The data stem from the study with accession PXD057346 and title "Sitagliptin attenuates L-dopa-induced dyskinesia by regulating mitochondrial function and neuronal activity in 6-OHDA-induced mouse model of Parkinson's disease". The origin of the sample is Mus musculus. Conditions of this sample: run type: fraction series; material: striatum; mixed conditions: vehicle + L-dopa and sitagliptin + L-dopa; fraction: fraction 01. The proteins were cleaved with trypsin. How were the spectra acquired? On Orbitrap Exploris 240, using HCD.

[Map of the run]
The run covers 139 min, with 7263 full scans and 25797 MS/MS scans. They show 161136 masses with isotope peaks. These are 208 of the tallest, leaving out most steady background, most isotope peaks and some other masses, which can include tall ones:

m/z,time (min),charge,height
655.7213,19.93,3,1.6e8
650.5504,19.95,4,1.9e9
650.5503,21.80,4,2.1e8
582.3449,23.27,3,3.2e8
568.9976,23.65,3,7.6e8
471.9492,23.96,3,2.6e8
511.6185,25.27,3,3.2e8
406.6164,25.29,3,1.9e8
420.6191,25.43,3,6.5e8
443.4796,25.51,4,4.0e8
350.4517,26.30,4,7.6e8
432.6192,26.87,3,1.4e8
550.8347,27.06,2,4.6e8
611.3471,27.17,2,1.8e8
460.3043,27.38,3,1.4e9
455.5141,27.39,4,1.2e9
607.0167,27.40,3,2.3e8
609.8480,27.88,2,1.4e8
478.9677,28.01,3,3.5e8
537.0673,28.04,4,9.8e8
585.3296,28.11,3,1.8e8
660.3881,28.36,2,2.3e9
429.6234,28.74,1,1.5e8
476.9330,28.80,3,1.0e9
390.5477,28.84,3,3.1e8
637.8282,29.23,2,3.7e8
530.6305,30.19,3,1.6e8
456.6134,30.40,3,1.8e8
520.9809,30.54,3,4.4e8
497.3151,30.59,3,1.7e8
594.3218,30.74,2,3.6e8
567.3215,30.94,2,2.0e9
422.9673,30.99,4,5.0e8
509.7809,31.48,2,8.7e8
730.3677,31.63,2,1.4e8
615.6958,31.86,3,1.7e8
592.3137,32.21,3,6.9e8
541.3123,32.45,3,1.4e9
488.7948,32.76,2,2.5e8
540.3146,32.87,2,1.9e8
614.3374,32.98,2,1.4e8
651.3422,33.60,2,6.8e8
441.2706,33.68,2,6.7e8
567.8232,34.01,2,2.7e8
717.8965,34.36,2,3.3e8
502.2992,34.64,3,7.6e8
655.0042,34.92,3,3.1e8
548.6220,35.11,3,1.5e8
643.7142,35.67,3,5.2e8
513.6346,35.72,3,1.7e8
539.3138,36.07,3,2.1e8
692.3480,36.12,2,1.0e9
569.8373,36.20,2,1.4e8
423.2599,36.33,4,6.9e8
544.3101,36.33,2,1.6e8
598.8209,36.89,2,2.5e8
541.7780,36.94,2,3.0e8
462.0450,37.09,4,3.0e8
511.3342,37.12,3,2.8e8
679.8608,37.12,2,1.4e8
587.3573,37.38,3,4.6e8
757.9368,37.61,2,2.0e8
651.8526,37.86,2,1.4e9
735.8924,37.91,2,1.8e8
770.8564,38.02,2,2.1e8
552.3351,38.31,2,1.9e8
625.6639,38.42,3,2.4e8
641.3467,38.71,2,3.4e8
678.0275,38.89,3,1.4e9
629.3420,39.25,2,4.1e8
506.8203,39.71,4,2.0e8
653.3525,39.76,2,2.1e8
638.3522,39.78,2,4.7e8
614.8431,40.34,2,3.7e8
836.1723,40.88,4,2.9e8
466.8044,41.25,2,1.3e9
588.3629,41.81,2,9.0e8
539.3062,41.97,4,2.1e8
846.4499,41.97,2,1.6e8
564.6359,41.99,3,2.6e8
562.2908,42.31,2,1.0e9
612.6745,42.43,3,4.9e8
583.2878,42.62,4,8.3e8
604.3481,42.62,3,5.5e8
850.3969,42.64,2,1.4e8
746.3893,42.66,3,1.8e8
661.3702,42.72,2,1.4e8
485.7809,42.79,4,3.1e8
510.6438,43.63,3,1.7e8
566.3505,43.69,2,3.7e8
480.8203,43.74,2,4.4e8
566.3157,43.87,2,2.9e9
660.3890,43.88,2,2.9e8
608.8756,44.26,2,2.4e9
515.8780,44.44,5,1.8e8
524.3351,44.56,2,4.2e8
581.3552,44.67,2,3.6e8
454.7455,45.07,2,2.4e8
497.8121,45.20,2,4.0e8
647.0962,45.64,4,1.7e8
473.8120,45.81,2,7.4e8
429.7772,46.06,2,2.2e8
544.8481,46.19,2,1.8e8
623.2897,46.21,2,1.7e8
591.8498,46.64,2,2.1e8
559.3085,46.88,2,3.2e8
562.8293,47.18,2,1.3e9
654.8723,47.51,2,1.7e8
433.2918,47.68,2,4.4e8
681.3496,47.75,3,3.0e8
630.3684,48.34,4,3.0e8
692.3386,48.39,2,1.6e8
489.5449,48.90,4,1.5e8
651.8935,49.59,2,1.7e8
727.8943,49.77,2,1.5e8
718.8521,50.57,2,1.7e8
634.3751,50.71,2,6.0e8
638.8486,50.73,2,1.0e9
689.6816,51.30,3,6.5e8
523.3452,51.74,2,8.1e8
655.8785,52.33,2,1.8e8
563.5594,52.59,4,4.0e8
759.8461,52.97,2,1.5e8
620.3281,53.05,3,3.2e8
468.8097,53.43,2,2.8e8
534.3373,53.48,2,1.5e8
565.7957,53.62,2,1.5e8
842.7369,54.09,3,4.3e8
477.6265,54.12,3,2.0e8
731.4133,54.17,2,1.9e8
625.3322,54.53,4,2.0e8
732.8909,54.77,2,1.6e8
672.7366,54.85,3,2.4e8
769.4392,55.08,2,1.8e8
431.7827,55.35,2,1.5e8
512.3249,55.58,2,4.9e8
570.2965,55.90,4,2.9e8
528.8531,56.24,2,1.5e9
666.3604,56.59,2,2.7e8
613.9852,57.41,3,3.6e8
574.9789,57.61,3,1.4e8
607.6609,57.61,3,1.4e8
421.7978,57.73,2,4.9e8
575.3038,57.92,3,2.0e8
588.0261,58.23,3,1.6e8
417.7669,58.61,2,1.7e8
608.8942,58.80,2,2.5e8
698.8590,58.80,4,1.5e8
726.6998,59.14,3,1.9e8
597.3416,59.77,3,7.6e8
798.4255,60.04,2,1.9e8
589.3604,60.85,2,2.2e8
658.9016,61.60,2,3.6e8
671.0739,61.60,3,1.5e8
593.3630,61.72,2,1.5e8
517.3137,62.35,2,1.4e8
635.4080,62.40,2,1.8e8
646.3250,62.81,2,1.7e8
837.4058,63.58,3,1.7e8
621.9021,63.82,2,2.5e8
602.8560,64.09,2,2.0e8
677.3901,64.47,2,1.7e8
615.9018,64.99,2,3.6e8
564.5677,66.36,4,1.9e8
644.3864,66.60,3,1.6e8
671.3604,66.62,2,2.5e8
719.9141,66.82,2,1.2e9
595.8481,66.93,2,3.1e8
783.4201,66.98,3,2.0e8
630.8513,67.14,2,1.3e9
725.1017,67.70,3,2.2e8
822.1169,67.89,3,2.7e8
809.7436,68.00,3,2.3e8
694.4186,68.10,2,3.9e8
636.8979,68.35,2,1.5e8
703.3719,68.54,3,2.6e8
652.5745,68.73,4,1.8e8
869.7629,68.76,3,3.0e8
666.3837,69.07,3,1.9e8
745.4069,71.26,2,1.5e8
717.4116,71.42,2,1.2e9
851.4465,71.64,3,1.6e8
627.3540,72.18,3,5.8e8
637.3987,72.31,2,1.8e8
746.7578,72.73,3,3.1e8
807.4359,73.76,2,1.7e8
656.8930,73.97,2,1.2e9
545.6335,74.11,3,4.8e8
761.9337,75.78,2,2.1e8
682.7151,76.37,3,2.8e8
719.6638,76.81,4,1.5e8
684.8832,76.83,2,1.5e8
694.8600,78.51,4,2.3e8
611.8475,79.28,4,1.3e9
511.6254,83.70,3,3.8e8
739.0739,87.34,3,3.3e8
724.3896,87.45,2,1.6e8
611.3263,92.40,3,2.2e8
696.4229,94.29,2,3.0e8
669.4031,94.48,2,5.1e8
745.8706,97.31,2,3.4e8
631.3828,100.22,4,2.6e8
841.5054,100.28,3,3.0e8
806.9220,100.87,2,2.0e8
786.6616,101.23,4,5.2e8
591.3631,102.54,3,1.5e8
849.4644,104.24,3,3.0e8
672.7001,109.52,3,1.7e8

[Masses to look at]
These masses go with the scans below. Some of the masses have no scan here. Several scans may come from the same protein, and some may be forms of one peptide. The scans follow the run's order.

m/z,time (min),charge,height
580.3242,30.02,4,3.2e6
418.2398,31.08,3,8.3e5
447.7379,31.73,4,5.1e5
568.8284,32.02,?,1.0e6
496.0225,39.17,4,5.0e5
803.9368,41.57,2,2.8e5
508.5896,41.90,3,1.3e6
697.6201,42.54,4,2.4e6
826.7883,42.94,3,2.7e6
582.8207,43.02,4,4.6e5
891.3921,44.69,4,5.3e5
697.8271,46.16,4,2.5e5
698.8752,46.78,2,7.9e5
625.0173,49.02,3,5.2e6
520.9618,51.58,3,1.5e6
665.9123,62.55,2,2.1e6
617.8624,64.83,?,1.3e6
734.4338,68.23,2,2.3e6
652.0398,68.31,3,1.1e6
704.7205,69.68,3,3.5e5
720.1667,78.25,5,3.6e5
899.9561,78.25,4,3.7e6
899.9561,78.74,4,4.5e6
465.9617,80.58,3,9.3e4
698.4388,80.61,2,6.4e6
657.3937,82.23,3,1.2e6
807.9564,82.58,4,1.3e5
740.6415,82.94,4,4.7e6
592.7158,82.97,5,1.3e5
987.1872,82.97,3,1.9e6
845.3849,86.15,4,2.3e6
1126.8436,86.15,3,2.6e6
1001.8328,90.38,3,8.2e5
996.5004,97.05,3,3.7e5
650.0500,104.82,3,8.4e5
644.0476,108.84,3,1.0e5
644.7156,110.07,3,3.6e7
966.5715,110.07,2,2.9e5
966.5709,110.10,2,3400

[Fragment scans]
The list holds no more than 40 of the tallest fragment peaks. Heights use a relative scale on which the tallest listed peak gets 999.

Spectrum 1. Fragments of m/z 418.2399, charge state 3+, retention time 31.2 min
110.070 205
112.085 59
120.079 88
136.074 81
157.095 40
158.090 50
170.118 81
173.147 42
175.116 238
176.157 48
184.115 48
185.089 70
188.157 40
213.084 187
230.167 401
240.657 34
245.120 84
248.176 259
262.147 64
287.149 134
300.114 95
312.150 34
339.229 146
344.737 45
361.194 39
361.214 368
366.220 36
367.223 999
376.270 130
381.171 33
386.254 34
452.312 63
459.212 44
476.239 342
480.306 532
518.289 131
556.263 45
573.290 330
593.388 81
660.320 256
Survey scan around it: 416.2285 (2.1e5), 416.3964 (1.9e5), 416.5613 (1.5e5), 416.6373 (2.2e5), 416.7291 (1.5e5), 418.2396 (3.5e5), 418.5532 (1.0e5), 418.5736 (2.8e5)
ID: [TMT6plex]-HLLSPDVSR
Estimated probability: 0.99
Peak assignments: 175.116 y1 | 262.147 y2 | 361.214 y3 | 476.239 y4 | 573.290 y5 | 287.149 y5++ | 660.320 y6 | 367.223 b1 | 184.115 b1++ | 480.306 b2 | 240.657 b2++ | 593.388 b3 | 158.090 y1-NH3 | 245.120 y2-NH3 | 459.212 y4-NH3 | 556.263 y5-NH3 | 339.229 a1 | 452.312 a2 | 157.095 internal SP-CO | 185.089 internal SP | 213.084 internal PD | 300.114 internal SPD | 312.150 internal PDV | 110.070 Imm-H | 112.085 Imm-R-NH3 | 230.167 cleaved tag

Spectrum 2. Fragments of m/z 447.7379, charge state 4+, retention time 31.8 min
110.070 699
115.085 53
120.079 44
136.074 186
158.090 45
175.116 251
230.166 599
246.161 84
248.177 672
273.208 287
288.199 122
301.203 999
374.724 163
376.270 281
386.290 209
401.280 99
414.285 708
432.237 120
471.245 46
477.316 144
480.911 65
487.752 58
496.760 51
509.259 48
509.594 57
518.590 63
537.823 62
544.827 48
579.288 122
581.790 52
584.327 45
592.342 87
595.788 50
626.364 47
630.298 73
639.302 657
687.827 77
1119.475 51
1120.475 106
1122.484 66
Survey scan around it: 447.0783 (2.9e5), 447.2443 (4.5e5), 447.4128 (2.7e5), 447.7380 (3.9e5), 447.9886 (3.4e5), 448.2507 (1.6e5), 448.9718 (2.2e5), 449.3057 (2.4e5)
ID: [TMT6plex]-ALPDTS[Dehydrated]EDRDTK[TMT6plex]
Estimated probability: 0.35
Other possibilities: [TMT6plex]-ALPDT[Dehydrated]SEDRDTK[TMT6plex], 0.30; [TMT6plex]-ALPDTSE[Dehydrated]DRDTK[TMT6plex], 0.20
The doubt is over which residue is modified.
Peak assignments (first sequence): 376.270 y1 | 477.316 y2 | 592.342 y3 | 374.724 y4++ | 432.237 y5++ | 496.760 y6++ | 581.790 y8++ | 639.302 y9++ | 687.827 y10++ | 301.203 b1 | 414.285 b2 | 626.364 b4 | 487.752 y6-H2O++ | 630.298 y9-H2O++ | 273.208 a1 | 386.290 a2 | 230.166 cleaved tag

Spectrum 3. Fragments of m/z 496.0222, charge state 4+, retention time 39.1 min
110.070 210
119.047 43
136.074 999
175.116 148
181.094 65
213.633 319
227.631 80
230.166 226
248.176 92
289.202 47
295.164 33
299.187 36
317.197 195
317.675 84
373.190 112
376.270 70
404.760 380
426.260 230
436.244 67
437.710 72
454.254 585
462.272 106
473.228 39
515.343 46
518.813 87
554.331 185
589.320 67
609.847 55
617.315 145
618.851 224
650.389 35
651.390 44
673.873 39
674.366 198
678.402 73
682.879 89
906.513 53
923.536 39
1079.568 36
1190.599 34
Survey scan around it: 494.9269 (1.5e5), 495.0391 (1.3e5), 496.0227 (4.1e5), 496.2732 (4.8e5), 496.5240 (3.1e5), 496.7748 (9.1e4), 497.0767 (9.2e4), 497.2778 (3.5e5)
ID: [TMT6plex]-SHYQEAIDIYK[TMT6plex]R
Estimated probability: 0.99
Peak assignments: 175.116 y1 | 404.760 y4++ | 923.536 y5 | 462.272 y5++ | 518.813 y6++ | 554.331 y7++ | 618.851 y8++ | 682.879 y9++ | 317.197 b1 | 454.254 b2 | 227.631 b2++ | 617.315 b3 | 373.190 b4++ | 437.710 b5++ | 473.228 b6++ | 515.343 y2-NH3 | 678.402 y3-NH3 | 906.513 y5-NH3 | 609.847 y8-H2O++ | 673.873 y9-H2O++ | 674.366 y9-NH3++ | 436.244 b2-H2O | 289.202 a1 | 426.260 a2 | 589.320 a3 | 110.070 Imm-H | 136.074 Imm-Y | 230.166 cleaved tag

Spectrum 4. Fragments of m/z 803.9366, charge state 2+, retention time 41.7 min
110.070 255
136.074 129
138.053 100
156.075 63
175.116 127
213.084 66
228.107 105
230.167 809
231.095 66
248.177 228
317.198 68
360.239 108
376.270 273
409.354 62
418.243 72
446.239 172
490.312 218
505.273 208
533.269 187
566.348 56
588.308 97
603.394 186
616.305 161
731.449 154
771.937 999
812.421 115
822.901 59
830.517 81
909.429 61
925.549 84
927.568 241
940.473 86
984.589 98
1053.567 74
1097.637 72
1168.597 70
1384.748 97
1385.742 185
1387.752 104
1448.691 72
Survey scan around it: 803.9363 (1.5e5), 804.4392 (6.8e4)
ID: [TMT6plex]-SESM[Oxidation]PVQLNK[TMT6plex]
Estimated probability: 0.99
Peak assignments: 376.270 y1 | 490.312 y2 | 603.394 y3 | 731.449 y4 | 830.517 y5 | 927.568 y6 | 317.198 b1 | 446.239 b2 | 533.269 b3 | 1097.637 y8-CH4SO | 616.305 b4-CH4SO | 812.421 b6-CH4SO | 1053.567 b8-CH4SO | 418.243 a2 | 505.273 a3 | 771.937 parent-CH4SO++ | 230.167 cleaved tag

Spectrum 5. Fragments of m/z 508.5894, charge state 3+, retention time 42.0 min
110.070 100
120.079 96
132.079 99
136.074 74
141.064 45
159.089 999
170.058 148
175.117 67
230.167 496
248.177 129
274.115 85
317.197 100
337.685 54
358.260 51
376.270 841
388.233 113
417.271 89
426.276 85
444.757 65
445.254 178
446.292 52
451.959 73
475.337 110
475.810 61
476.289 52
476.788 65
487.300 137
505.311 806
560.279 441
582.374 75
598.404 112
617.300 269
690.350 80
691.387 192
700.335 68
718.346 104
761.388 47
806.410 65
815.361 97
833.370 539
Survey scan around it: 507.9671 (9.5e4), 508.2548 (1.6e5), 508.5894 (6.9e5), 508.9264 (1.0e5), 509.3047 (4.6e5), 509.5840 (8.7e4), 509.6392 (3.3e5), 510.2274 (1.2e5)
ID: [TMT6plex]-SAGDGTDWEK[TMT6plex]
Estimated probability: 0.99
Peak assignments: 376.270 y1 | 505.311 y2 | 691.387 y3 | 806.410 y4 | 317.197 b1 | 388.233 b2 | 445.254 b3 | 560.279 b4 | 617.300 b5 | 718.346 b6 | 833.370 b7 | 358.260 y1-H2O | 487.300 y2-H2O | 337.685 y3-NH3++ | 700.335 b6-H2O | 815.361 b7-H2O | 690.350 a6 | 159.089 Imm-W | 230.167 cleaved tag

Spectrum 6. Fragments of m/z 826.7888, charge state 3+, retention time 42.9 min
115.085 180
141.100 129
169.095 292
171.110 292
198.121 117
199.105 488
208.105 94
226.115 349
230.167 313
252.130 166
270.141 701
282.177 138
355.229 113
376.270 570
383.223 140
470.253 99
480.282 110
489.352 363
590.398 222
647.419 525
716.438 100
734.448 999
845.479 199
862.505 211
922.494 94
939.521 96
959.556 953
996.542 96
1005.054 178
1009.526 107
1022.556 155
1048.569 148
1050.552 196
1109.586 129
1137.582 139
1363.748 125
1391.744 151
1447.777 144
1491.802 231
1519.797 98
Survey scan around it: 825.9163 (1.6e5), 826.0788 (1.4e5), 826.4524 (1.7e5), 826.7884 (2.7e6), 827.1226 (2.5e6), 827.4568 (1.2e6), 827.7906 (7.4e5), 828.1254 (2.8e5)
ID: TPALSPQRPLTTQQPQSGTLK[TMT6plex]
Estimated probability: 0.99
Peak assignments: 376.270 y1 | 489.352 y2 | 590.398 y3 | 647.419 y4 | 734.448 y5 | 862.505 y6 | 959.556 y7 | 480.282 y7++ | 1005.054 y16++ | 1048.569 y17++ | 199.105 b2 | 270.141 b3 | 383.223 b4 | 470.253 b5 | 1391.744 b13 | 1519.797 b14 | 716.438 y5-H2O | 845.479 y6-NH3 | 996.542 y16-NH3++ | 252.130 b3-H2O | 171.110 a2 | 355.229 a4 | 1363.748 a13 | 1491.802 a14 | 141.100 internal PA-CO | 169.095 internal PA | 198.121 internal PQ-CO | 226.115 internal PQ | 282.177 internal PAL | 230.167 cleaved tag

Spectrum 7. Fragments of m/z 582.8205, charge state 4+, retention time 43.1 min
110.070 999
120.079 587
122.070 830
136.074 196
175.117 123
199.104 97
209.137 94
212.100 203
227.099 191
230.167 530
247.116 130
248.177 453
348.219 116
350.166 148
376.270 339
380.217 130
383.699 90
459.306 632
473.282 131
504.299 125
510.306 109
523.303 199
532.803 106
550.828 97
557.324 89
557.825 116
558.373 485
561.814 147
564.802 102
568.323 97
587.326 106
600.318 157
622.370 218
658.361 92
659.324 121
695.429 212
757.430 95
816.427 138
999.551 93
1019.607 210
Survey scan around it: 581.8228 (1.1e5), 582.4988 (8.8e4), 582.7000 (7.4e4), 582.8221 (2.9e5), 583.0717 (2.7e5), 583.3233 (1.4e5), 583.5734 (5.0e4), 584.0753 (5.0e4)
ID: [TMT6plex]-AGAGAAPRPREPAPGGGRGAAVR
Estimated probability: 0.25
Other possibilities: [TMT6plex]-QTAASAGLVDAPAPSAASRK[TMT6plex] selected as M+1, 0.20; [TMT6plex]-Q[Deamidated]TAASAGLVDAPAPSAASRK[TMT6plex], 0.15
Peak assignments (first sequence): 175.117 y1 | 473.282 y5 | 557.324 b5

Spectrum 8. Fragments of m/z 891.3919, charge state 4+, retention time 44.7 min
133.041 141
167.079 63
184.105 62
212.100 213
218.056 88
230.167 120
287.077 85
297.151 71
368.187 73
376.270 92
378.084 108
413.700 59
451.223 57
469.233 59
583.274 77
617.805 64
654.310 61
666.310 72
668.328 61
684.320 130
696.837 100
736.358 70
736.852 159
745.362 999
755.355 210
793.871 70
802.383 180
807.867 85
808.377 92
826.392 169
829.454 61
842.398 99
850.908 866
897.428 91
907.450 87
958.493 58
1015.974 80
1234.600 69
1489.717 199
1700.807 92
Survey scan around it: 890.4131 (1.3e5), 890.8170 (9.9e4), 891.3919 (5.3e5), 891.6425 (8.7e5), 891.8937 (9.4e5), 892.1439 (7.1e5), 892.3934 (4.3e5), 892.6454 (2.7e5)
ID: not identified

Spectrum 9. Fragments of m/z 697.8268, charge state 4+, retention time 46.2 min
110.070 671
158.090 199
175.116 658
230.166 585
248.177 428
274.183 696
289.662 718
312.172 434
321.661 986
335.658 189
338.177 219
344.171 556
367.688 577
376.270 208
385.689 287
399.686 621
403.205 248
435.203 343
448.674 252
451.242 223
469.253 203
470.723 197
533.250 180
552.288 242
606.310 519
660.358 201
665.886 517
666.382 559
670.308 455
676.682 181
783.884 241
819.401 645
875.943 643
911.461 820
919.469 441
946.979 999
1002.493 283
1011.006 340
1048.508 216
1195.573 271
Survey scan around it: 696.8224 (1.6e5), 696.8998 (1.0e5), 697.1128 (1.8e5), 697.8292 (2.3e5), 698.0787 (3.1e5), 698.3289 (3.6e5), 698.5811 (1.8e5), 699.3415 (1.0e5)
ID: [TMT6plex]-S[Phospho]M[Oxidation]SHQAAIASQRFEGTTSLGEVR
Estimated probability: 0.80
Other possibilities: [TMT6plex]-SM[Oxidation]S[Phospho]HQAAIASQRFEGTTSLGEVR, 0.20
The doubt is over which residue is modified.
Peak assignments (first sequence): 175.116 y1 | 274.183 y2 | 660.358 y6 | 919.469 y9 | 1048.508 y10 | 1195.573 y11 | 783.884 y14++ | 819.401 y15++ | 875.943 y16++ | 911.461 y17++ | 946.979 y18++ | 1011.006 y19++ | 448.674 b5++ | 158.090 y1-NH3 | 1002.493 y19-NH3++ | 533.250 b3-H3PO4 | 670.308 b4-H3PO4 | 335.658 b4-H3PO4++ | 399.686 b5-H3PO4++ | 435.203 b6-H3PO4++ | 470.723 b7-H3PO4++ | 110.070 Imm-H | 230.166 cleaved tag

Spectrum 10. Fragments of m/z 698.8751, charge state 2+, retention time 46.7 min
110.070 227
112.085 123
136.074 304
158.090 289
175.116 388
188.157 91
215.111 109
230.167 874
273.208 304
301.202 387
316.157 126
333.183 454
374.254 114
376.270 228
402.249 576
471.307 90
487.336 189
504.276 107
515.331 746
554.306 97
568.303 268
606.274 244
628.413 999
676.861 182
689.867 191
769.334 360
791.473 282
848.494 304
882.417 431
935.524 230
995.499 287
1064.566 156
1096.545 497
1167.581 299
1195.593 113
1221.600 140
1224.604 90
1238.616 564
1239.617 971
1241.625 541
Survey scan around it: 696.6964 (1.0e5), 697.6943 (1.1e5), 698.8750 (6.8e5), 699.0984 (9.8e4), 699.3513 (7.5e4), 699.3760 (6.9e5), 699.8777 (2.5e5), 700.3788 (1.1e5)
ID: [TMT6plex]-ATILYGSETGR
Estimated probability: 0.99
Peak assignments: 175.116 y1 | 333.183 y3 | 606.274 y6 | 769.334 y7 | 882.417 y8 | 995.499 y9 | 1096.545 y10 | 301.202 b1 | 402.249 b2 | 515.331 b3 | 628.413 b4 | 791.473 b5 | 848.494 b6 | 935.524 b7 | 1064.566 b8 | 158.090 y1-NH3 | 215.111 y2-NH3 | 316.157 y3-NH3 | 273.208 a1 | 374.254 a2 | 487.336 a3 | 689.867 parent-H2O++ | 112.085 Imm-R-NH3 | 136.074 Imm-Y | 230.167 cleaved tag

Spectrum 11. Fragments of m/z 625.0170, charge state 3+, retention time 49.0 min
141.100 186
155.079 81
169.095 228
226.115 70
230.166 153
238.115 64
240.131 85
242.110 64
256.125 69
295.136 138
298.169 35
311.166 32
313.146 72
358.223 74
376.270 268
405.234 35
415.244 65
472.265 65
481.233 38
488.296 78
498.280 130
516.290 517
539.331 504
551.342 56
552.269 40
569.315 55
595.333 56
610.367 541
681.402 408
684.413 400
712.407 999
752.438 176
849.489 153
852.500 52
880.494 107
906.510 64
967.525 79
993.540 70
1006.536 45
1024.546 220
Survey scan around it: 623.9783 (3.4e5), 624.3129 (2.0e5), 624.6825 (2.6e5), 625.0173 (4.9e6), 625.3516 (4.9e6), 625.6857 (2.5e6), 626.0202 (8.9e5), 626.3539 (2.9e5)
ID: [TMT6plex]-QGTPVPASGPAAAYK[TMT6plex]
Estimated probability: 0.99
Peak assignments: 376.270 y1 | 539.331 y2 | 610.367 y3 | 681.402 y4 | 752.438 y5 | 849.489 y6 | 906.510 y7 | 993.540 y8 | 358.223 b1 | 415.244 b2 | 516.290 b3 | 712.407 b5 | 880.494 b7 | 967.525 b8 | 1024.546 b9 | 498.280 b3-H2O | 595.333 b4-H2O | 1006.536 b9-H2O | 488.296 a3 | 684.413 a5 | 852.500 a7 | 141.100 internal PA-CO | 155.079 internal GP | 169.095 internal PA | 226.115 internal GPA | 238.115 internal GTP-H2O | 240.131 internal PAA | 242.110 internal SGP | 256.125 internal GTP | 298.169 internal TPV | 311.166 internal PAAA | 313.146 internal PASG | 481.233 internal PASGPA | 230.166 cleaved tag

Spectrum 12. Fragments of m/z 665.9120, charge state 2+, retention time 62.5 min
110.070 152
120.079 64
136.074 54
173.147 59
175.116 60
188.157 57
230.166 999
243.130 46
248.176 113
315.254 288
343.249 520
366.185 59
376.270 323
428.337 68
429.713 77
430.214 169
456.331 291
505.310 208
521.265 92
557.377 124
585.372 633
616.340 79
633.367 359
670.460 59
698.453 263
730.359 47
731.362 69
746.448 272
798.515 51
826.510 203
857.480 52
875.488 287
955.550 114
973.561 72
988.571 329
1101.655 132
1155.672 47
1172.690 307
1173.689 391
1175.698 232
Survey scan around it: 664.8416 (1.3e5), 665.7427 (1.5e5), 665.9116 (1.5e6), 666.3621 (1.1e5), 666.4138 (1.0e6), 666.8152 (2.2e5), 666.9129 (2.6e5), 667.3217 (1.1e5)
ID: [TMT6plex]-LIEIQEK[TMT6plex]
Estimated probability: 0.50
Other possibilities: [TMT6plex]-LLEIQEK[TMT6plex], 0.50
I/L variants: identical fragment masses.
Peak assignments (first sequence): 376.270 y1 | 505.310 y2 | 633.367 y3 | 746.448 y4 | 875.488 y5 | 988.571 y6 | 343.249 b1 | 456.331 b2 | 585.372 b3 | 698.453 b4 | 826.510 b5 | 955.550 b6 | 616.340 y3-NH3 | 857.480 y5-H2O | 315.254 a1 | 428.337 a2 | 557.377 a3 | 670.460 a4 | 798.515 a5 | 243.130 internal IE | 230.166 cleaved tag

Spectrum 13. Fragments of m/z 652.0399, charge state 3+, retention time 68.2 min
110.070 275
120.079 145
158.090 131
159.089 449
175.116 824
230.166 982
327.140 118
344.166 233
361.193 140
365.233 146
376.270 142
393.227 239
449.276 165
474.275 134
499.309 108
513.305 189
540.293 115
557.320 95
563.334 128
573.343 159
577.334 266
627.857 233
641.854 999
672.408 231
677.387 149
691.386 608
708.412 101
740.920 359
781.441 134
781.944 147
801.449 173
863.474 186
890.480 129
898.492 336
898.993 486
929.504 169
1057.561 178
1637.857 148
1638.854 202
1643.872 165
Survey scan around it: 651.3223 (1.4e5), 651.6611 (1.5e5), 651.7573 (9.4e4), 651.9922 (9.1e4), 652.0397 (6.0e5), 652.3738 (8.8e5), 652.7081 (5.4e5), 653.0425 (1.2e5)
ID: [TMT6plex]-YFK[TMT6plex]QQEVVLWR
Estimated probability: 0.99
Peak assignments: 175.116 y1 | 361.193 y2 | 474.275 y3 | 573.343 y4 | 672.408 y5 | 801.449 y6 | 929.504 y7 | 1057.561 y8 | 781.441 y10++ | 393.227 b1 | 540.293 b2 | 449.276 b3++ | 513.305 b4++ | 577.334 b5++ | 641.854 b6++ | 691.386 b7++ | 740.920 b8++ | 158.090 y1-NH3 | 344.166 y2-NH3 | 365.233 a1 | 120.079 Imm-F | 159.089 Imm-W | 230.166 cleaved tag | 781.944 y10++ M+1

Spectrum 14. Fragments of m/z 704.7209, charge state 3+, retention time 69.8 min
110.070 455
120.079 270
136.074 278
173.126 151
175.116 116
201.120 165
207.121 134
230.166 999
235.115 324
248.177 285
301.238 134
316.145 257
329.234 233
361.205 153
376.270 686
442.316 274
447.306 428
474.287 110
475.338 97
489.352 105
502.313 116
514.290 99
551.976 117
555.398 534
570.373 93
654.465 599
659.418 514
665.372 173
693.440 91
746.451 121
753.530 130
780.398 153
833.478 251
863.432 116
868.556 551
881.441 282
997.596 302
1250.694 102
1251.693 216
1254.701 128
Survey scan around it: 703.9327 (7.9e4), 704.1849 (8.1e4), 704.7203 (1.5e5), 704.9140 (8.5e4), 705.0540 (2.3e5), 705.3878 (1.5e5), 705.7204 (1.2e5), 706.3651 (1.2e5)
ID: [TMT6plex]-VLLVVDEPHTDW[Dioxidation]AK[TMT6plex]
Estimated probability: 0.90
Peak assignments: 376.270 y1 | 447.306 y2 | 665.372 y3 | 780.398 y4 | 881.441 y5 | 329.234 b1 | 442.316 b2 | 555.398 b3 | 654.465 b4 | 753.530 b5 | 868.556 b6 | 997.596 b7 | 863.432 y5-H2O | 301.238 a1 | 207.121 internal PH-CO | 235.115 internal PH | 110.070 Imm-H | 230.166 cleaved tag

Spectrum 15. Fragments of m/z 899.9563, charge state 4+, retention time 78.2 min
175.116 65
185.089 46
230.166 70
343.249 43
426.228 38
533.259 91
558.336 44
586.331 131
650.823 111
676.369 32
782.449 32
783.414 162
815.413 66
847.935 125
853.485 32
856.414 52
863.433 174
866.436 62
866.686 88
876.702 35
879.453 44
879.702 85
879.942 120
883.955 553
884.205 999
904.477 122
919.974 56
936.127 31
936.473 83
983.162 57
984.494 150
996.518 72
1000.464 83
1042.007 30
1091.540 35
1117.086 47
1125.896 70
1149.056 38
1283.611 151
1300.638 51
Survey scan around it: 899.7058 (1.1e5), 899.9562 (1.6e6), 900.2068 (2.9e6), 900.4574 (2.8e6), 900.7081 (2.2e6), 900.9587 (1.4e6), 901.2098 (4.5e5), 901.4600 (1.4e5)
ID: [TMT6plex]-LQDM[Oxidation]LANLRDVDELPSLQPSVGSPSRPSSSR
Estimated probability: 0.90
Peak assignments: 175.116 y1 | 533.259 y5 | 1300.638 y13 | 650.823 y13++ | 863.433 y17++ | 919.974 y18++ | 984.494 y19++ | 1042.007 y20++ | 1091.540 y21++ | 1149.056 y22++ | 343.249 b1 | 586.331 b3 | 815.413 b12++ | 936.473 b14++ | 856.414 y8-NH3 | 1000.464 y10-NH3 | 1283.611 y13-NH3 | 782.449 b5-CH4SO | 853.485 b6-CH4SO | 558.336 a3 | 883.955 parent-CH4SO++++ | 426.228 internal PSLQ | 230.166 cleaved tag | 884.205 parent-CH4SO++++ M+1

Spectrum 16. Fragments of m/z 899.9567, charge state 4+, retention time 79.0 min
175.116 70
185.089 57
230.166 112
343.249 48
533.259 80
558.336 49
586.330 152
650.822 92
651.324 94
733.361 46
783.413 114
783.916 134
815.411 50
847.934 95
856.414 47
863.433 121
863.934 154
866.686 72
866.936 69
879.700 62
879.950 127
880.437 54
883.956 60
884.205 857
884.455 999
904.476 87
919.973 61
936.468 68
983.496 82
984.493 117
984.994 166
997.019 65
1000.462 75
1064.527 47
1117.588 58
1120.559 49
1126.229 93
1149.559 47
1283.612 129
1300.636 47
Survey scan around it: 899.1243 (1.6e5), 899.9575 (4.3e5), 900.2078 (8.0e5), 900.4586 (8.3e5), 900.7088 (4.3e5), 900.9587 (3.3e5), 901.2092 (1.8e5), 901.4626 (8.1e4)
The same precursor as scan 15. Recurring here: that scan's b14++, y1, y5, y13, y13++, y17++, y18++ and y19++.
ID: [TMT6plex]-LQDM[Oxidation]LANLRDVDELPSLQPSVGSPSRPSSSR
Estimated probability: 0.90
Peak assignments: 175.116 y1 | 533.259 y5 | 1300.636 y13 | 650.822 y13++ | 863.433 y17++ | 919.973 y18++ | 984.493 y19++ | 343.249 b1 | 586.330 b3 | 733.361 b4 | 815.411 b12++ | 936.468 b14++ | 984.994 b15++ | 856.414 y8-NH3 | 1000.462 y10-NH3 | 1283.612 y13-NH3 | 558.336 a3 | 883.956 parent-CH4SO++++ | 230.166 cleaved tag | 651.324 y13++ M+1 | 863.934 y17++ M+1

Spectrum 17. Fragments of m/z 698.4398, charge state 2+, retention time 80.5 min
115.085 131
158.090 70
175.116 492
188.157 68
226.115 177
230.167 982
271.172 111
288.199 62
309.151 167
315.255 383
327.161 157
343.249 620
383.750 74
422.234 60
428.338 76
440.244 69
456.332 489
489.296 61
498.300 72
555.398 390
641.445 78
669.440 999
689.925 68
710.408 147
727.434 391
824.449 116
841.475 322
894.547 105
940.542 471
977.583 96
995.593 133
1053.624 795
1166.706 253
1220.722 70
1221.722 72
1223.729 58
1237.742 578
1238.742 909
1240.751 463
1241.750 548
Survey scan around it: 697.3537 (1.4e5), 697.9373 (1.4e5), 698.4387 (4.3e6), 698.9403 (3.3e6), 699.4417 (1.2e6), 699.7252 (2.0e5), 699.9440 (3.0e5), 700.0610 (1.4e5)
ID: [TMT6plex]-IIVNPQTILR
Estimated probability: 0.99
Peak assignments: 175.116 y1 | 288.199 y2 | 727.434 y6 | 841.475 y7 | 940.542 y8 | 1053.624 y9 | 343.249 b1 | 456.332 b2 | 555.398 b3 | 669.440 b4 | 894.547 b6 | 995.593 b7 | 158.090 y1-NH3 | 271.172 y2-NH3 | 710.408 y6-NH3 | 824.449 y7-NH3 | 977.583 b7-H2O | 315.255 a1 | 428.338 a2 | 641.445 a4 | 689.925 parent-NH3++ | 226.115 internal PQ | 309.151 internal PQT-H2O | 327.161 internal PQT | 440.244 internal PQTI | 230.167 cleaved tag

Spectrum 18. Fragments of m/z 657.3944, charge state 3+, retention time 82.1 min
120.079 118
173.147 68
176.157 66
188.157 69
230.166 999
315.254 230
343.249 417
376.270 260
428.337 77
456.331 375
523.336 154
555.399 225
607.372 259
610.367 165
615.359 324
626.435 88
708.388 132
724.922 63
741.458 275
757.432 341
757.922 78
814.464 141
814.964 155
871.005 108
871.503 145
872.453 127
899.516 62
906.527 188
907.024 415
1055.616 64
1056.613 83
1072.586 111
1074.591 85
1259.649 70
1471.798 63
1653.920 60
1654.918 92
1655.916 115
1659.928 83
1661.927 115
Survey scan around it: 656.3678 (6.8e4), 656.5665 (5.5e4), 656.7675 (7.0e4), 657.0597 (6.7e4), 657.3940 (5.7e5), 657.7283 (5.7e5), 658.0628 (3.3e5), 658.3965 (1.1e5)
ID: [TMT6plex]-LLVADK[TMT6plex]DFSFK[TMT6plex]
Estimated probability: 0.99
Peak assignments: 376.270 y1 | 523.336 y2 | 610.367 y3 | 757.432 y4 | 872.453 y5 | 615.359 y6++ | 708.388 y8++ | 757.922 y9++ | 814.464 y10++ | 343.249 b1 | 456.331 b2 | 555.399 b3 | 626.435 b4 | 741.458 b5 | 607.372 b7++ | 315.254 a1 | 428.337 a2 | 120.079 Imm-F | 230.166 cleaved tag | 814.964 y10++ M+1

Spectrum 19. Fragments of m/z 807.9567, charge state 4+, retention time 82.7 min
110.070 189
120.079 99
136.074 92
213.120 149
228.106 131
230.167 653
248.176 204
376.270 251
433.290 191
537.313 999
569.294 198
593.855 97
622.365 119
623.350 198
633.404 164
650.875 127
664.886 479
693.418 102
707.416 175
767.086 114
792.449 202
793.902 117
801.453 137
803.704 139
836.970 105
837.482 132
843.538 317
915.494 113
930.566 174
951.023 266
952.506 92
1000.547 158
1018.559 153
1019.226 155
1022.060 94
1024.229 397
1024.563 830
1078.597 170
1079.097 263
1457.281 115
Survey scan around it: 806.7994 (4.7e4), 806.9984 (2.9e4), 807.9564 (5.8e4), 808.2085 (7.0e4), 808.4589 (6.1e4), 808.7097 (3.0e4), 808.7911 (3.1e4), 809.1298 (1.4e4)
ID: [TMT6plex]-GGSLK[TMT6plex]GDIGGLTSALDNQRSPLSLGK[TMT6plex]
Estimated probability: 0.99
Peak assignments: 376.270 y1 | 433.290 y2 | 633.404 y4 | 843.538 y6 | 930.566 y7 | 664.886 y10++ | 1022.060 y18++ | 1078.597 y19++ | 537.313 b7++ | 593.855 b8++ | 622.365 b9++ | 650.875 b10++ | 707.416 b11++ | 801.453 b13++ | 836.970 b14++ | 951.023 b16++ | 767.086 b19+++ | 792.449 b13-H2O++ | 803.704 parent-NH3++++ | 230.167 cleaved tag | 1079.097 y19++ M+1

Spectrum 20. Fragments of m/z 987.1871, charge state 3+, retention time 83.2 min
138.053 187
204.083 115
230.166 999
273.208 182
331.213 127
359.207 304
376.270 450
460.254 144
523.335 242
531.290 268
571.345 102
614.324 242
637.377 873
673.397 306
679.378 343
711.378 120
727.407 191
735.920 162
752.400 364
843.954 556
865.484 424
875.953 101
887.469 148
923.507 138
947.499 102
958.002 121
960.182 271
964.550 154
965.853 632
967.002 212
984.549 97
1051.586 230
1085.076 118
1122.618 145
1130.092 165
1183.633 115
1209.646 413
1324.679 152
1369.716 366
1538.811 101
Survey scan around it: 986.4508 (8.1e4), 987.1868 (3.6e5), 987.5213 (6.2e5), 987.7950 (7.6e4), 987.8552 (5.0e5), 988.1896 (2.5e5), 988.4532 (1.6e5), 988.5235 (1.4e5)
ID: [TMT6plex]-ETAM[Oxidation]IGK[TMT6plex]SELTDSASVLDNFK[TMT6plex]
Estimated probability: 0.99
Peak assignments: 376.270 y1 | 523.335 y2 | 637.377 y3 | 752.400 y4 | 865.484 y5 | 964.550 y6 | 1051.586 y7 | 1122.618 y8 | 1209.646 y9 | 1324.679 y10 | 1538.811 y12 | 1085.076 y16++ | 359.207 b1 | 460.254 b2 | 531.290 b3 | 711.378 b9++ | 875.953 b12++ | 614.324 b4-CH4SO | 727.407 b5-CH4SO | 331.213 a1 | 965.853 parent-CH4SO+++ | 230.166 cleaved tag

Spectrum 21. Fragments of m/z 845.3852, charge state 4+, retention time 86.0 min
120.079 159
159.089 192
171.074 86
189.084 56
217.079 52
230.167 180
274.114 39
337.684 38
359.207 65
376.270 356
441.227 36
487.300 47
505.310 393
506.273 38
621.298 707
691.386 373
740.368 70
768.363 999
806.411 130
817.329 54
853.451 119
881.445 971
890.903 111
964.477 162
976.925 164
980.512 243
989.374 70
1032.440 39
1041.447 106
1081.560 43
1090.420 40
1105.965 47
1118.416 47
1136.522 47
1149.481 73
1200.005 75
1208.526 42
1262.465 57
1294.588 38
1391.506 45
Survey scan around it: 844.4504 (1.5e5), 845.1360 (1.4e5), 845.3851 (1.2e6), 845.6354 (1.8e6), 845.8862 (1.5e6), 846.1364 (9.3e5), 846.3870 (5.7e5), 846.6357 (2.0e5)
Compared with scan 5, the neutral mass is about 1854.77 Da heavier. The peaks in common include that scan's y1, y2, y3 and y4.
ID: [TMT6plex]-EFDFLVTSEEGDNESRSAGDGTDWEK[TMT6plex]
Estimated probability: 0.99
Peak assignments: 376.270 y1 | 505.310 y2 | 691.386 y3 | 806.411 y4 | 964.477 y6 | 1136.522 y8 | 1294.588 y10 | 890.903 y14++ | 976.925 y16++ | 1041.447 y17++ | 1105.965 y18++ | 1149.481 y19++ | 1200.005 y20++ | 359.207 b1 | 506.273 b2 | 621.298 b3 | 768.363 b4 | 881.445 b5 | 980.512 b6 | 1081.560 b7 | 487.300 y2-H2O | 337.684 y3-NH3++ | 1032.440 y17-H2O++ | 740.368 a4 | 853.451 a5 | 171.074 internal TS-H2O | 189.084 internal TS | 217.079 internal SE | 120.079 Imm-F | 159.089 Imm-W | 230.167 cleaved tag

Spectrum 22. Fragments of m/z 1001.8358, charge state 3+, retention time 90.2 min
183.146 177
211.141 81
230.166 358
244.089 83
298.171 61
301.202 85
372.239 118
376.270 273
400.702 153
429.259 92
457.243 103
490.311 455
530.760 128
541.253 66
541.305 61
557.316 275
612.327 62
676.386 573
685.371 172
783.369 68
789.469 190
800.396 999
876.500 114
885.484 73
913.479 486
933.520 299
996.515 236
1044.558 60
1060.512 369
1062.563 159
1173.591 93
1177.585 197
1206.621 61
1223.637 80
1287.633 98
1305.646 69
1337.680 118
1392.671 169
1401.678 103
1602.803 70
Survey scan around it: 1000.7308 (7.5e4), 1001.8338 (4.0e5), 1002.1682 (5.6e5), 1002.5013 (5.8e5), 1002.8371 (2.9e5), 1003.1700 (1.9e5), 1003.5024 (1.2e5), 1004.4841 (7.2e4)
ID: [TMT6plex]-AAGQQDLM[Oxidation]INNPLSQDEGSLWNK[TMT6plex]
Estimated probability: 0.99
Peak assignments: 376.270 y1 | 490.311 y2 | 676.386 y3 | 789.469 y4 | 876.500 y5 | 933.520 y6 | 1062.563 y7 | 1177.585 y8 | 1305.646 y9 | 1392.671 y10 | 1602.803 y12 | 301.202 b1 | 372.239 b2 | 429.259 b3 | 557.316 b4 | 685.371 b5 | 800.396 b6 | 913.479 b7 | 1060.512 b8 | 1173.591 b9 | 1287.633 b10 | 1401.678 b11 | 1044.558 y7-H2O | 783.369 b6-NH3 | 996.515 b8-CH4SO | 1223.637 b10-CH4SO | 1337.680 b11-CH4SO | 885.484 a7 | 183.146 internal PL-CO | 211.141 internal PL | 244.089 internal QD | 298.171 internal PLS | 541.253 internal PLSQD | 230.166 cleaved tag

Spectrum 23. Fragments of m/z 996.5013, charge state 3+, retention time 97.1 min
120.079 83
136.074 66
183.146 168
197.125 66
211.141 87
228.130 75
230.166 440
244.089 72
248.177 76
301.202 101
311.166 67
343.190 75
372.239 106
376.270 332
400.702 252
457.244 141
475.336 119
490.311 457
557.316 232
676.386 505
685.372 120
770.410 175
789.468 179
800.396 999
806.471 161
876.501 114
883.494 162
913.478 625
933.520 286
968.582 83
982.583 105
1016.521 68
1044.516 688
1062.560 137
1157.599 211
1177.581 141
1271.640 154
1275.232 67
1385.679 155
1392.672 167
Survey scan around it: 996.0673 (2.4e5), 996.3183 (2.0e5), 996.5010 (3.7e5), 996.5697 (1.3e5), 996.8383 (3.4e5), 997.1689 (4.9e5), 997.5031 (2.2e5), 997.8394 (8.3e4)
Relative to scan 22, the neutral mass is about 16.00 Da lighter. The peaks in common include that scan's y2, y3, y4, y5, y6, y7, y8 and y10. Moved by the same mass: scan 22's b8 to 1044.516, b9 to 1157.599, b10 to 1271.640, b11 to 1385.679.
ID: [TMT6plex]-AAGQQDLMINNPLSQDEGSLWNK[TMT6plex]
Estimated probability: 0.99
Peak assignments: 376.270 y1 | 490.311 y2 | 676.386 y3 | 789.468 y4 | 876.501 y5 | 933.520 y6 | 1062.560 y7 | 1177.581 y8 | 1392.672 y10 | 301.202 b1 | 372.239 b2 | 557.316 b4 | 685.372 b5 | 800.396 b6 | 913.478 b7 | 1044.516 b8 | 1157.599 b9 | 1271.640 b10 | 1385.679 b11 | 1016.521 a8 | 183.146 internal PL-CO | 211.141 internal PL | 228.130 internal IN | 244.089 internal QD | 230.166 cleaved tag

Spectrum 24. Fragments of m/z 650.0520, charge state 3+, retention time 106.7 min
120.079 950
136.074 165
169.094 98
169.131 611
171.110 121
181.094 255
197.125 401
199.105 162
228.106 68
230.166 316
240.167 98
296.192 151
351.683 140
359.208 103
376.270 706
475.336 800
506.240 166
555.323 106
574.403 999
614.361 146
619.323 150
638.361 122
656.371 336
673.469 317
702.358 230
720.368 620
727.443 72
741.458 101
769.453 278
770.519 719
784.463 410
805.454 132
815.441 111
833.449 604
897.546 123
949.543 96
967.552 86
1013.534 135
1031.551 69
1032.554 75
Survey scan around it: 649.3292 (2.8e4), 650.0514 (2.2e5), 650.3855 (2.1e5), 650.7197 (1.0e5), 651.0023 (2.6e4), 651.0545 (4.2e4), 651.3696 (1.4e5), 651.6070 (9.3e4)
ID: [TMT6plex]-EM[Oxidation]LTLPTFPVVVK[TMT6plex]
Estimated probability: 0.99
Peak assignments: 376.270 y1 | 475.336 y2 | 574.403 y3 | 673.469 y4 | 770.519 y5 | 359.208 b1 | 506.240 b2 | 619.323 b3 | 720.368 b4 | 833.449 b5 | 1031.551 b7 | 555.323 b3-CH4SO | 656.371 b4-CH4SO | 702.358 b4-H2O | 769.453 b5-CH4SO | 815.441 b5-H2O | 967.552 b7-CH4SO | 1013.534 b7-H2O | 805.454 a5 | 169.131 internal PV-CO | 171.110 internal PT-CO | 181.094 internal PT-H2O | 197.125 internal PV | 199.105 internal PT | 296.192 internal PVV | 120.079 Imm-F | 230.166 cleaved tag | 1032.554 b7 M+1

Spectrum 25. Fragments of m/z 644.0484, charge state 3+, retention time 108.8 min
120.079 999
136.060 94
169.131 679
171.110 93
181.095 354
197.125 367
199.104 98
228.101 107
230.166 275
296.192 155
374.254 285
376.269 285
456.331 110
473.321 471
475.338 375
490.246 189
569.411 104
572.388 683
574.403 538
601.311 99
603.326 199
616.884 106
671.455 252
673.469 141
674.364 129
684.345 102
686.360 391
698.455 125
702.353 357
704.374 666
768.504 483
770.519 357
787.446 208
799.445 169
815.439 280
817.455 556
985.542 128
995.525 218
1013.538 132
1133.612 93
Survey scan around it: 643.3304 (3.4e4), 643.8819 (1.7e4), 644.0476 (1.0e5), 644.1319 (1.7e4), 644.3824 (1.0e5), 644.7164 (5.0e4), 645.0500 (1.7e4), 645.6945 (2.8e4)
Relative to scan 24, the neutral mass is about 18.01 Da lighter. Recurring here: that scan's y1, y2, y3, y4 and y5. Shifted by that mass: scan 24's b3 to 601.311, b4 to 702.353, b5 to 815.439, b7 to 1013.538.
ID: [TMT6plex]-E[Dehydrated]M[Oxidation]LTLPTFPVVVK[TMT6plex]
Estimated probability: 0.55
Other possibilities: [TMT6plex]-EM[Oxidation]LT[Dehydrated]LPTFPVVVK[TMT6plex], 0.30
The doubt is over which residue is modified.
Peak assignments (first sequence): 376.269 y1 | 475.338 y2 | 574.403 y3 | 673.469 y4 | 770.519 y5 | 601.311 b3 | 702.353 b4 | 815.439 b5 | 1013.538 b7 | 684.345 b4-H2O | 995.525 b7-H2O | 674.364 a4 | 787.446 a5 | 985.542 a7 | 296.192 internal PVV | 120.079 Imm-F | 230.166 cleaved tag

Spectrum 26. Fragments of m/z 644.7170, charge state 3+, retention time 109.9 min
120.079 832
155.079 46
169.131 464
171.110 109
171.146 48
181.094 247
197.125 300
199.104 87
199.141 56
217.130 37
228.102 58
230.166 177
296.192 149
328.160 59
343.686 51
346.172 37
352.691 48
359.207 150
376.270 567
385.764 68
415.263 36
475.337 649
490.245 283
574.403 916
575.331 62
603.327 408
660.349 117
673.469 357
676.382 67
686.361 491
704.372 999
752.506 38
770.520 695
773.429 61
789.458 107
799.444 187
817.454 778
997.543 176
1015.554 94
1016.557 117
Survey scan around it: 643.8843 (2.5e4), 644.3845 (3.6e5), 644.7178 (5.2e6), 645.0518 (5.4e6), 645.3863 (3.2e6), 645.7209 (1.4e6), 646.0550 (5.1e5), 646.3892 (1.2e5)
Relative to scan 24, the neutral mass is about 16.01 Da lighter. Shared peaks include scan 24's b1, y1, y2, y3, y4 and y5. Shifted by that mass: that scan's b2 to 490.245, b3 to 603.327, b4 to 704.372, b5 to 817.454, b7 to 1015.554.
ID: [TMT6plex]-EMLTLPTFPVVVK[TMT6plex]
Estimated probability: 0.99
Peak assignments: 376.270 y1 | 475.337 y2 | 574.403 y3 | 673.469 y4 | 770.520 y5 | 385.764 y5++ | 359.207 b1 | 490.245 b2 | 603.327 b3 | 704.372 b4 | 817.454 b5 | 1015.554 b7 | 686.361 b4-H2O | 799.444 b5-H2O | 997.543 b7-H2O | 575.331 a3 | 676.382 a4 | 789.458 a5 | 169.131 internal PV-CO | 171.110 internal PT-CO | 171.146 internal VV-CO | 181.094 internal PT-H2O | 197.125 internal PV | 199.104 internal PT | 199.141 internal VV | 296.192 internal PVV | 346.172 internal MLT | 120.079 Imm-F | 230.166 cleaved tag | 1016.557 b7 M+1

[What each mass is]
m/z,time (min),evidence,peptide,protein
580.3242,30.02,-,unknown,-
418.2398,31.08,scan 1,[TMT6plex]-HLLSPDVSR,Cacna1e
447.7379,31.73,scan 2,[TMT6plex]-ALPDTS[Dehydrated]EDRDTK[TMT6plex] (site uncertain),Strn
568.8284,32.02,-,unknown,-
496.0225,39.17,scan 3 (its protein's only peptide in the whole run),[TMT6plex]-SHYQEAIDIYK[TMT6plex]R,Ift56 (rests on one peptide)
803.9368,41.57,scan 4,[TMT6plex]-SESM[Oxidation]PVQLNK[TMT6plex],Tbc1d5
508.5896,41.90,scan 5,[TMT6plex]-SAGDGTDWEK[TMT6plex],Strn
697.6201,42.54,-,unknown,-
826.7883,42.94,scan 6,TPALSPQRPLTTQQPQSGTLK[TMT6plex],Syn2
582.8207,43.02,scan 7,[TMT6plex]-AGAGAAPRPREPAPGGGRGAAVR (only a guess),-
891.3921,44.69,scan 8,unknown,-
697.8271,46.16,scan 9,[TMT6plex]-S[Phospho]M[Oxidation]SHQAAIASQRFEGTTSLGEVR (site uncertain),Vps26b
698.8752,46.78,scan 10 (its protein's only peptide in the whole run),[TMT6plex]-ATILYGSETGR,Nos3 (rests on one peptide)
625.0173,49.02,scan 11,[TMT6plex]-QGTPVPASGPAAAYK[TMT6plex],Cacna1e
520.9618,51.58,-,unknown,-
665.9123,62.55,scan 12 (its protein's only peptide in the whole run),[TMT6plex]-LIEIQEK[TMT6plex] (I or L uncertain),Pcm1 (or a close relative) (rests on one peptide)
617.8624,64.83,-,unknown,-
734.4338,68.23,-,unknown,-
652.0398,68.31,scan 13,[TMT6plex]-YFK[TMT6plex]QQEVVLWR,Vps26b
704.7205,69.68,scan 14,[TMT6plex]-VLLVVDEPHTDW[Dioxidation]AK[TMT6plex],Syn2
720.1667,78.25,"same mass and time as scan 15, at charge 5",[TMT6plex]-LQDM[Oxidation]LANLRDVDELPSLQPSVGSPSRPSSSR,Strn
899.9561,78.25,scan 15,[TMT6plex]-LQDM[Oxidation]LANLRDVDELPSLQPSVGSPSRPSSSR,Strn
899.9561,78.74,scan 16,[TMT6plex]-LQDM[Oxidation]LANLRDVDELPSLQPSVGSPSRPSSSR,Strn
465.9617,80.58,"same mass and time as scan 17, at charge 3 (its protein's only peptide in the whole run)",[TMT6plex]-IIVNPQTILR,Mrpl21 (rests on one peptide)
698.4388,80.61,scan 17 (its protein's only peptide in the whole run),[TMT6plex]-IIVNPQTILR,Mrpl21 (rests on one peptide)
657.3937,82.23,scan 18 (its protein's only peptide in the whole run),[TMT6plex]-LLVADK[TMT6plex]DFSFK[TMT6plex],Oxnad1 (rests on one peptide)
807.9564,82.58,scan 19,[TMT6plex]-GGSLK[TMT6plex]GDIGGLTSALDNQRSPLSLGK[TMT6plex],Cacna1e
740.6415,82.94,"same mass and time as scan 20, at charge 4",[TMT6plex]-ETAM[Oxidation]IGK[TMT6plex]SELTDSASVLDNFK[TMT6plex],Strn
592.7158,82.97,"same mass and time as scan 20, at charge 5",[TMT6plex]-ETAM[Oxidation]IGK[TMT6plex]SELTDSASVLDNFK[TMT6plex],Strn
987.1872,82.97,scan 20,[TMT6plex]-ETAM[Oxidation]IGK[TMT6plex]SELTDSASVLDNFK[TMT6plex],Strn
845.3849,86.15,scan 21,[TMT6plex]-EFDFLVTSEEGDNESRSAGDGTDWEK[TMT6plex],Strn
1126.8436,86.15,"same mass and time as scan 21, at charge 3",[TMT6plex]-EFDFLVTSEEGDNESRSAGDGTDWEK[TMT6plex],Strn
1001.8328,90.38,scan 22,[TMT6plex]-AAGQQDLM[Oxidation]INNPLSQDEGSLWNK[TMT6plex],Tbc1d5
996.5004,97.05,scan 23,[TMT6plex]-AAGQQDLMINNPLSQDEGSLWNK[TMT6plex],Tbc1d5
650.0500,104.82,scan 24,[TMT6plex]-EM[Oxidation]LTLPTFPVVVK[TMT6plex],Syn2
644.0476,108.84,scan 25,[TMT6plex]-E[Dehydrated]M[Oxidation]LTLPTFPVVVK[TMT6plex] (site uncertain),Syn2
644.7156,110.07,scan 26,[TMT6plex]-EMLTLPTFPVVVK[TMT6plex],Syn2
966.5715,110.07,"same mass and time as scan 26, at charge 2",[TMT6plex]-EMLTLPTFPVVVK[TMT6plex],Syn2
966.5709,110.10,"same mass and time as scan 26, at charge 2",[TMT6plex]-EMLTLPTFPVVVK[TMT6plex],Syn2

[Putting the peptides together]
- Scans 1, 11 and 19: 3 peptides of Voltage-dependent R-type calcium channel subunit alpha-1E (Cacna1e, Q61290). These scans cover residues 27-41, 854-879 and 2051-2059 of its 2272 residues.
- Scans 2, 5, 15, 16, 20 and 21: 5 peptides of Striatin (Strn, O55106). These scans cover residues 215-235, 271-282, 287-312 and 354-384 of its 780 residues.
- Scans 4, 22 and 23: 2 peptides of TBC1 domain family member 5 (Tbc1d5, Q80XQ2). These scans cover residues 130-152 and 544-553 of its 815 residues.
- Scans 6, 14, 24, 25 and 26: 3 peptides of Synapsin-2 (Syn2, Q64332). These scans cover residues 116-129, 258-270 and 422-442 of its 586 residues.
- Scans 9 and 13: 2 peptides of Vacuolar protein sorting-associated protein 26B (Vps26b, Q8C0E2). These scans cover residues 284-294 and 302-324 of its 336 residues.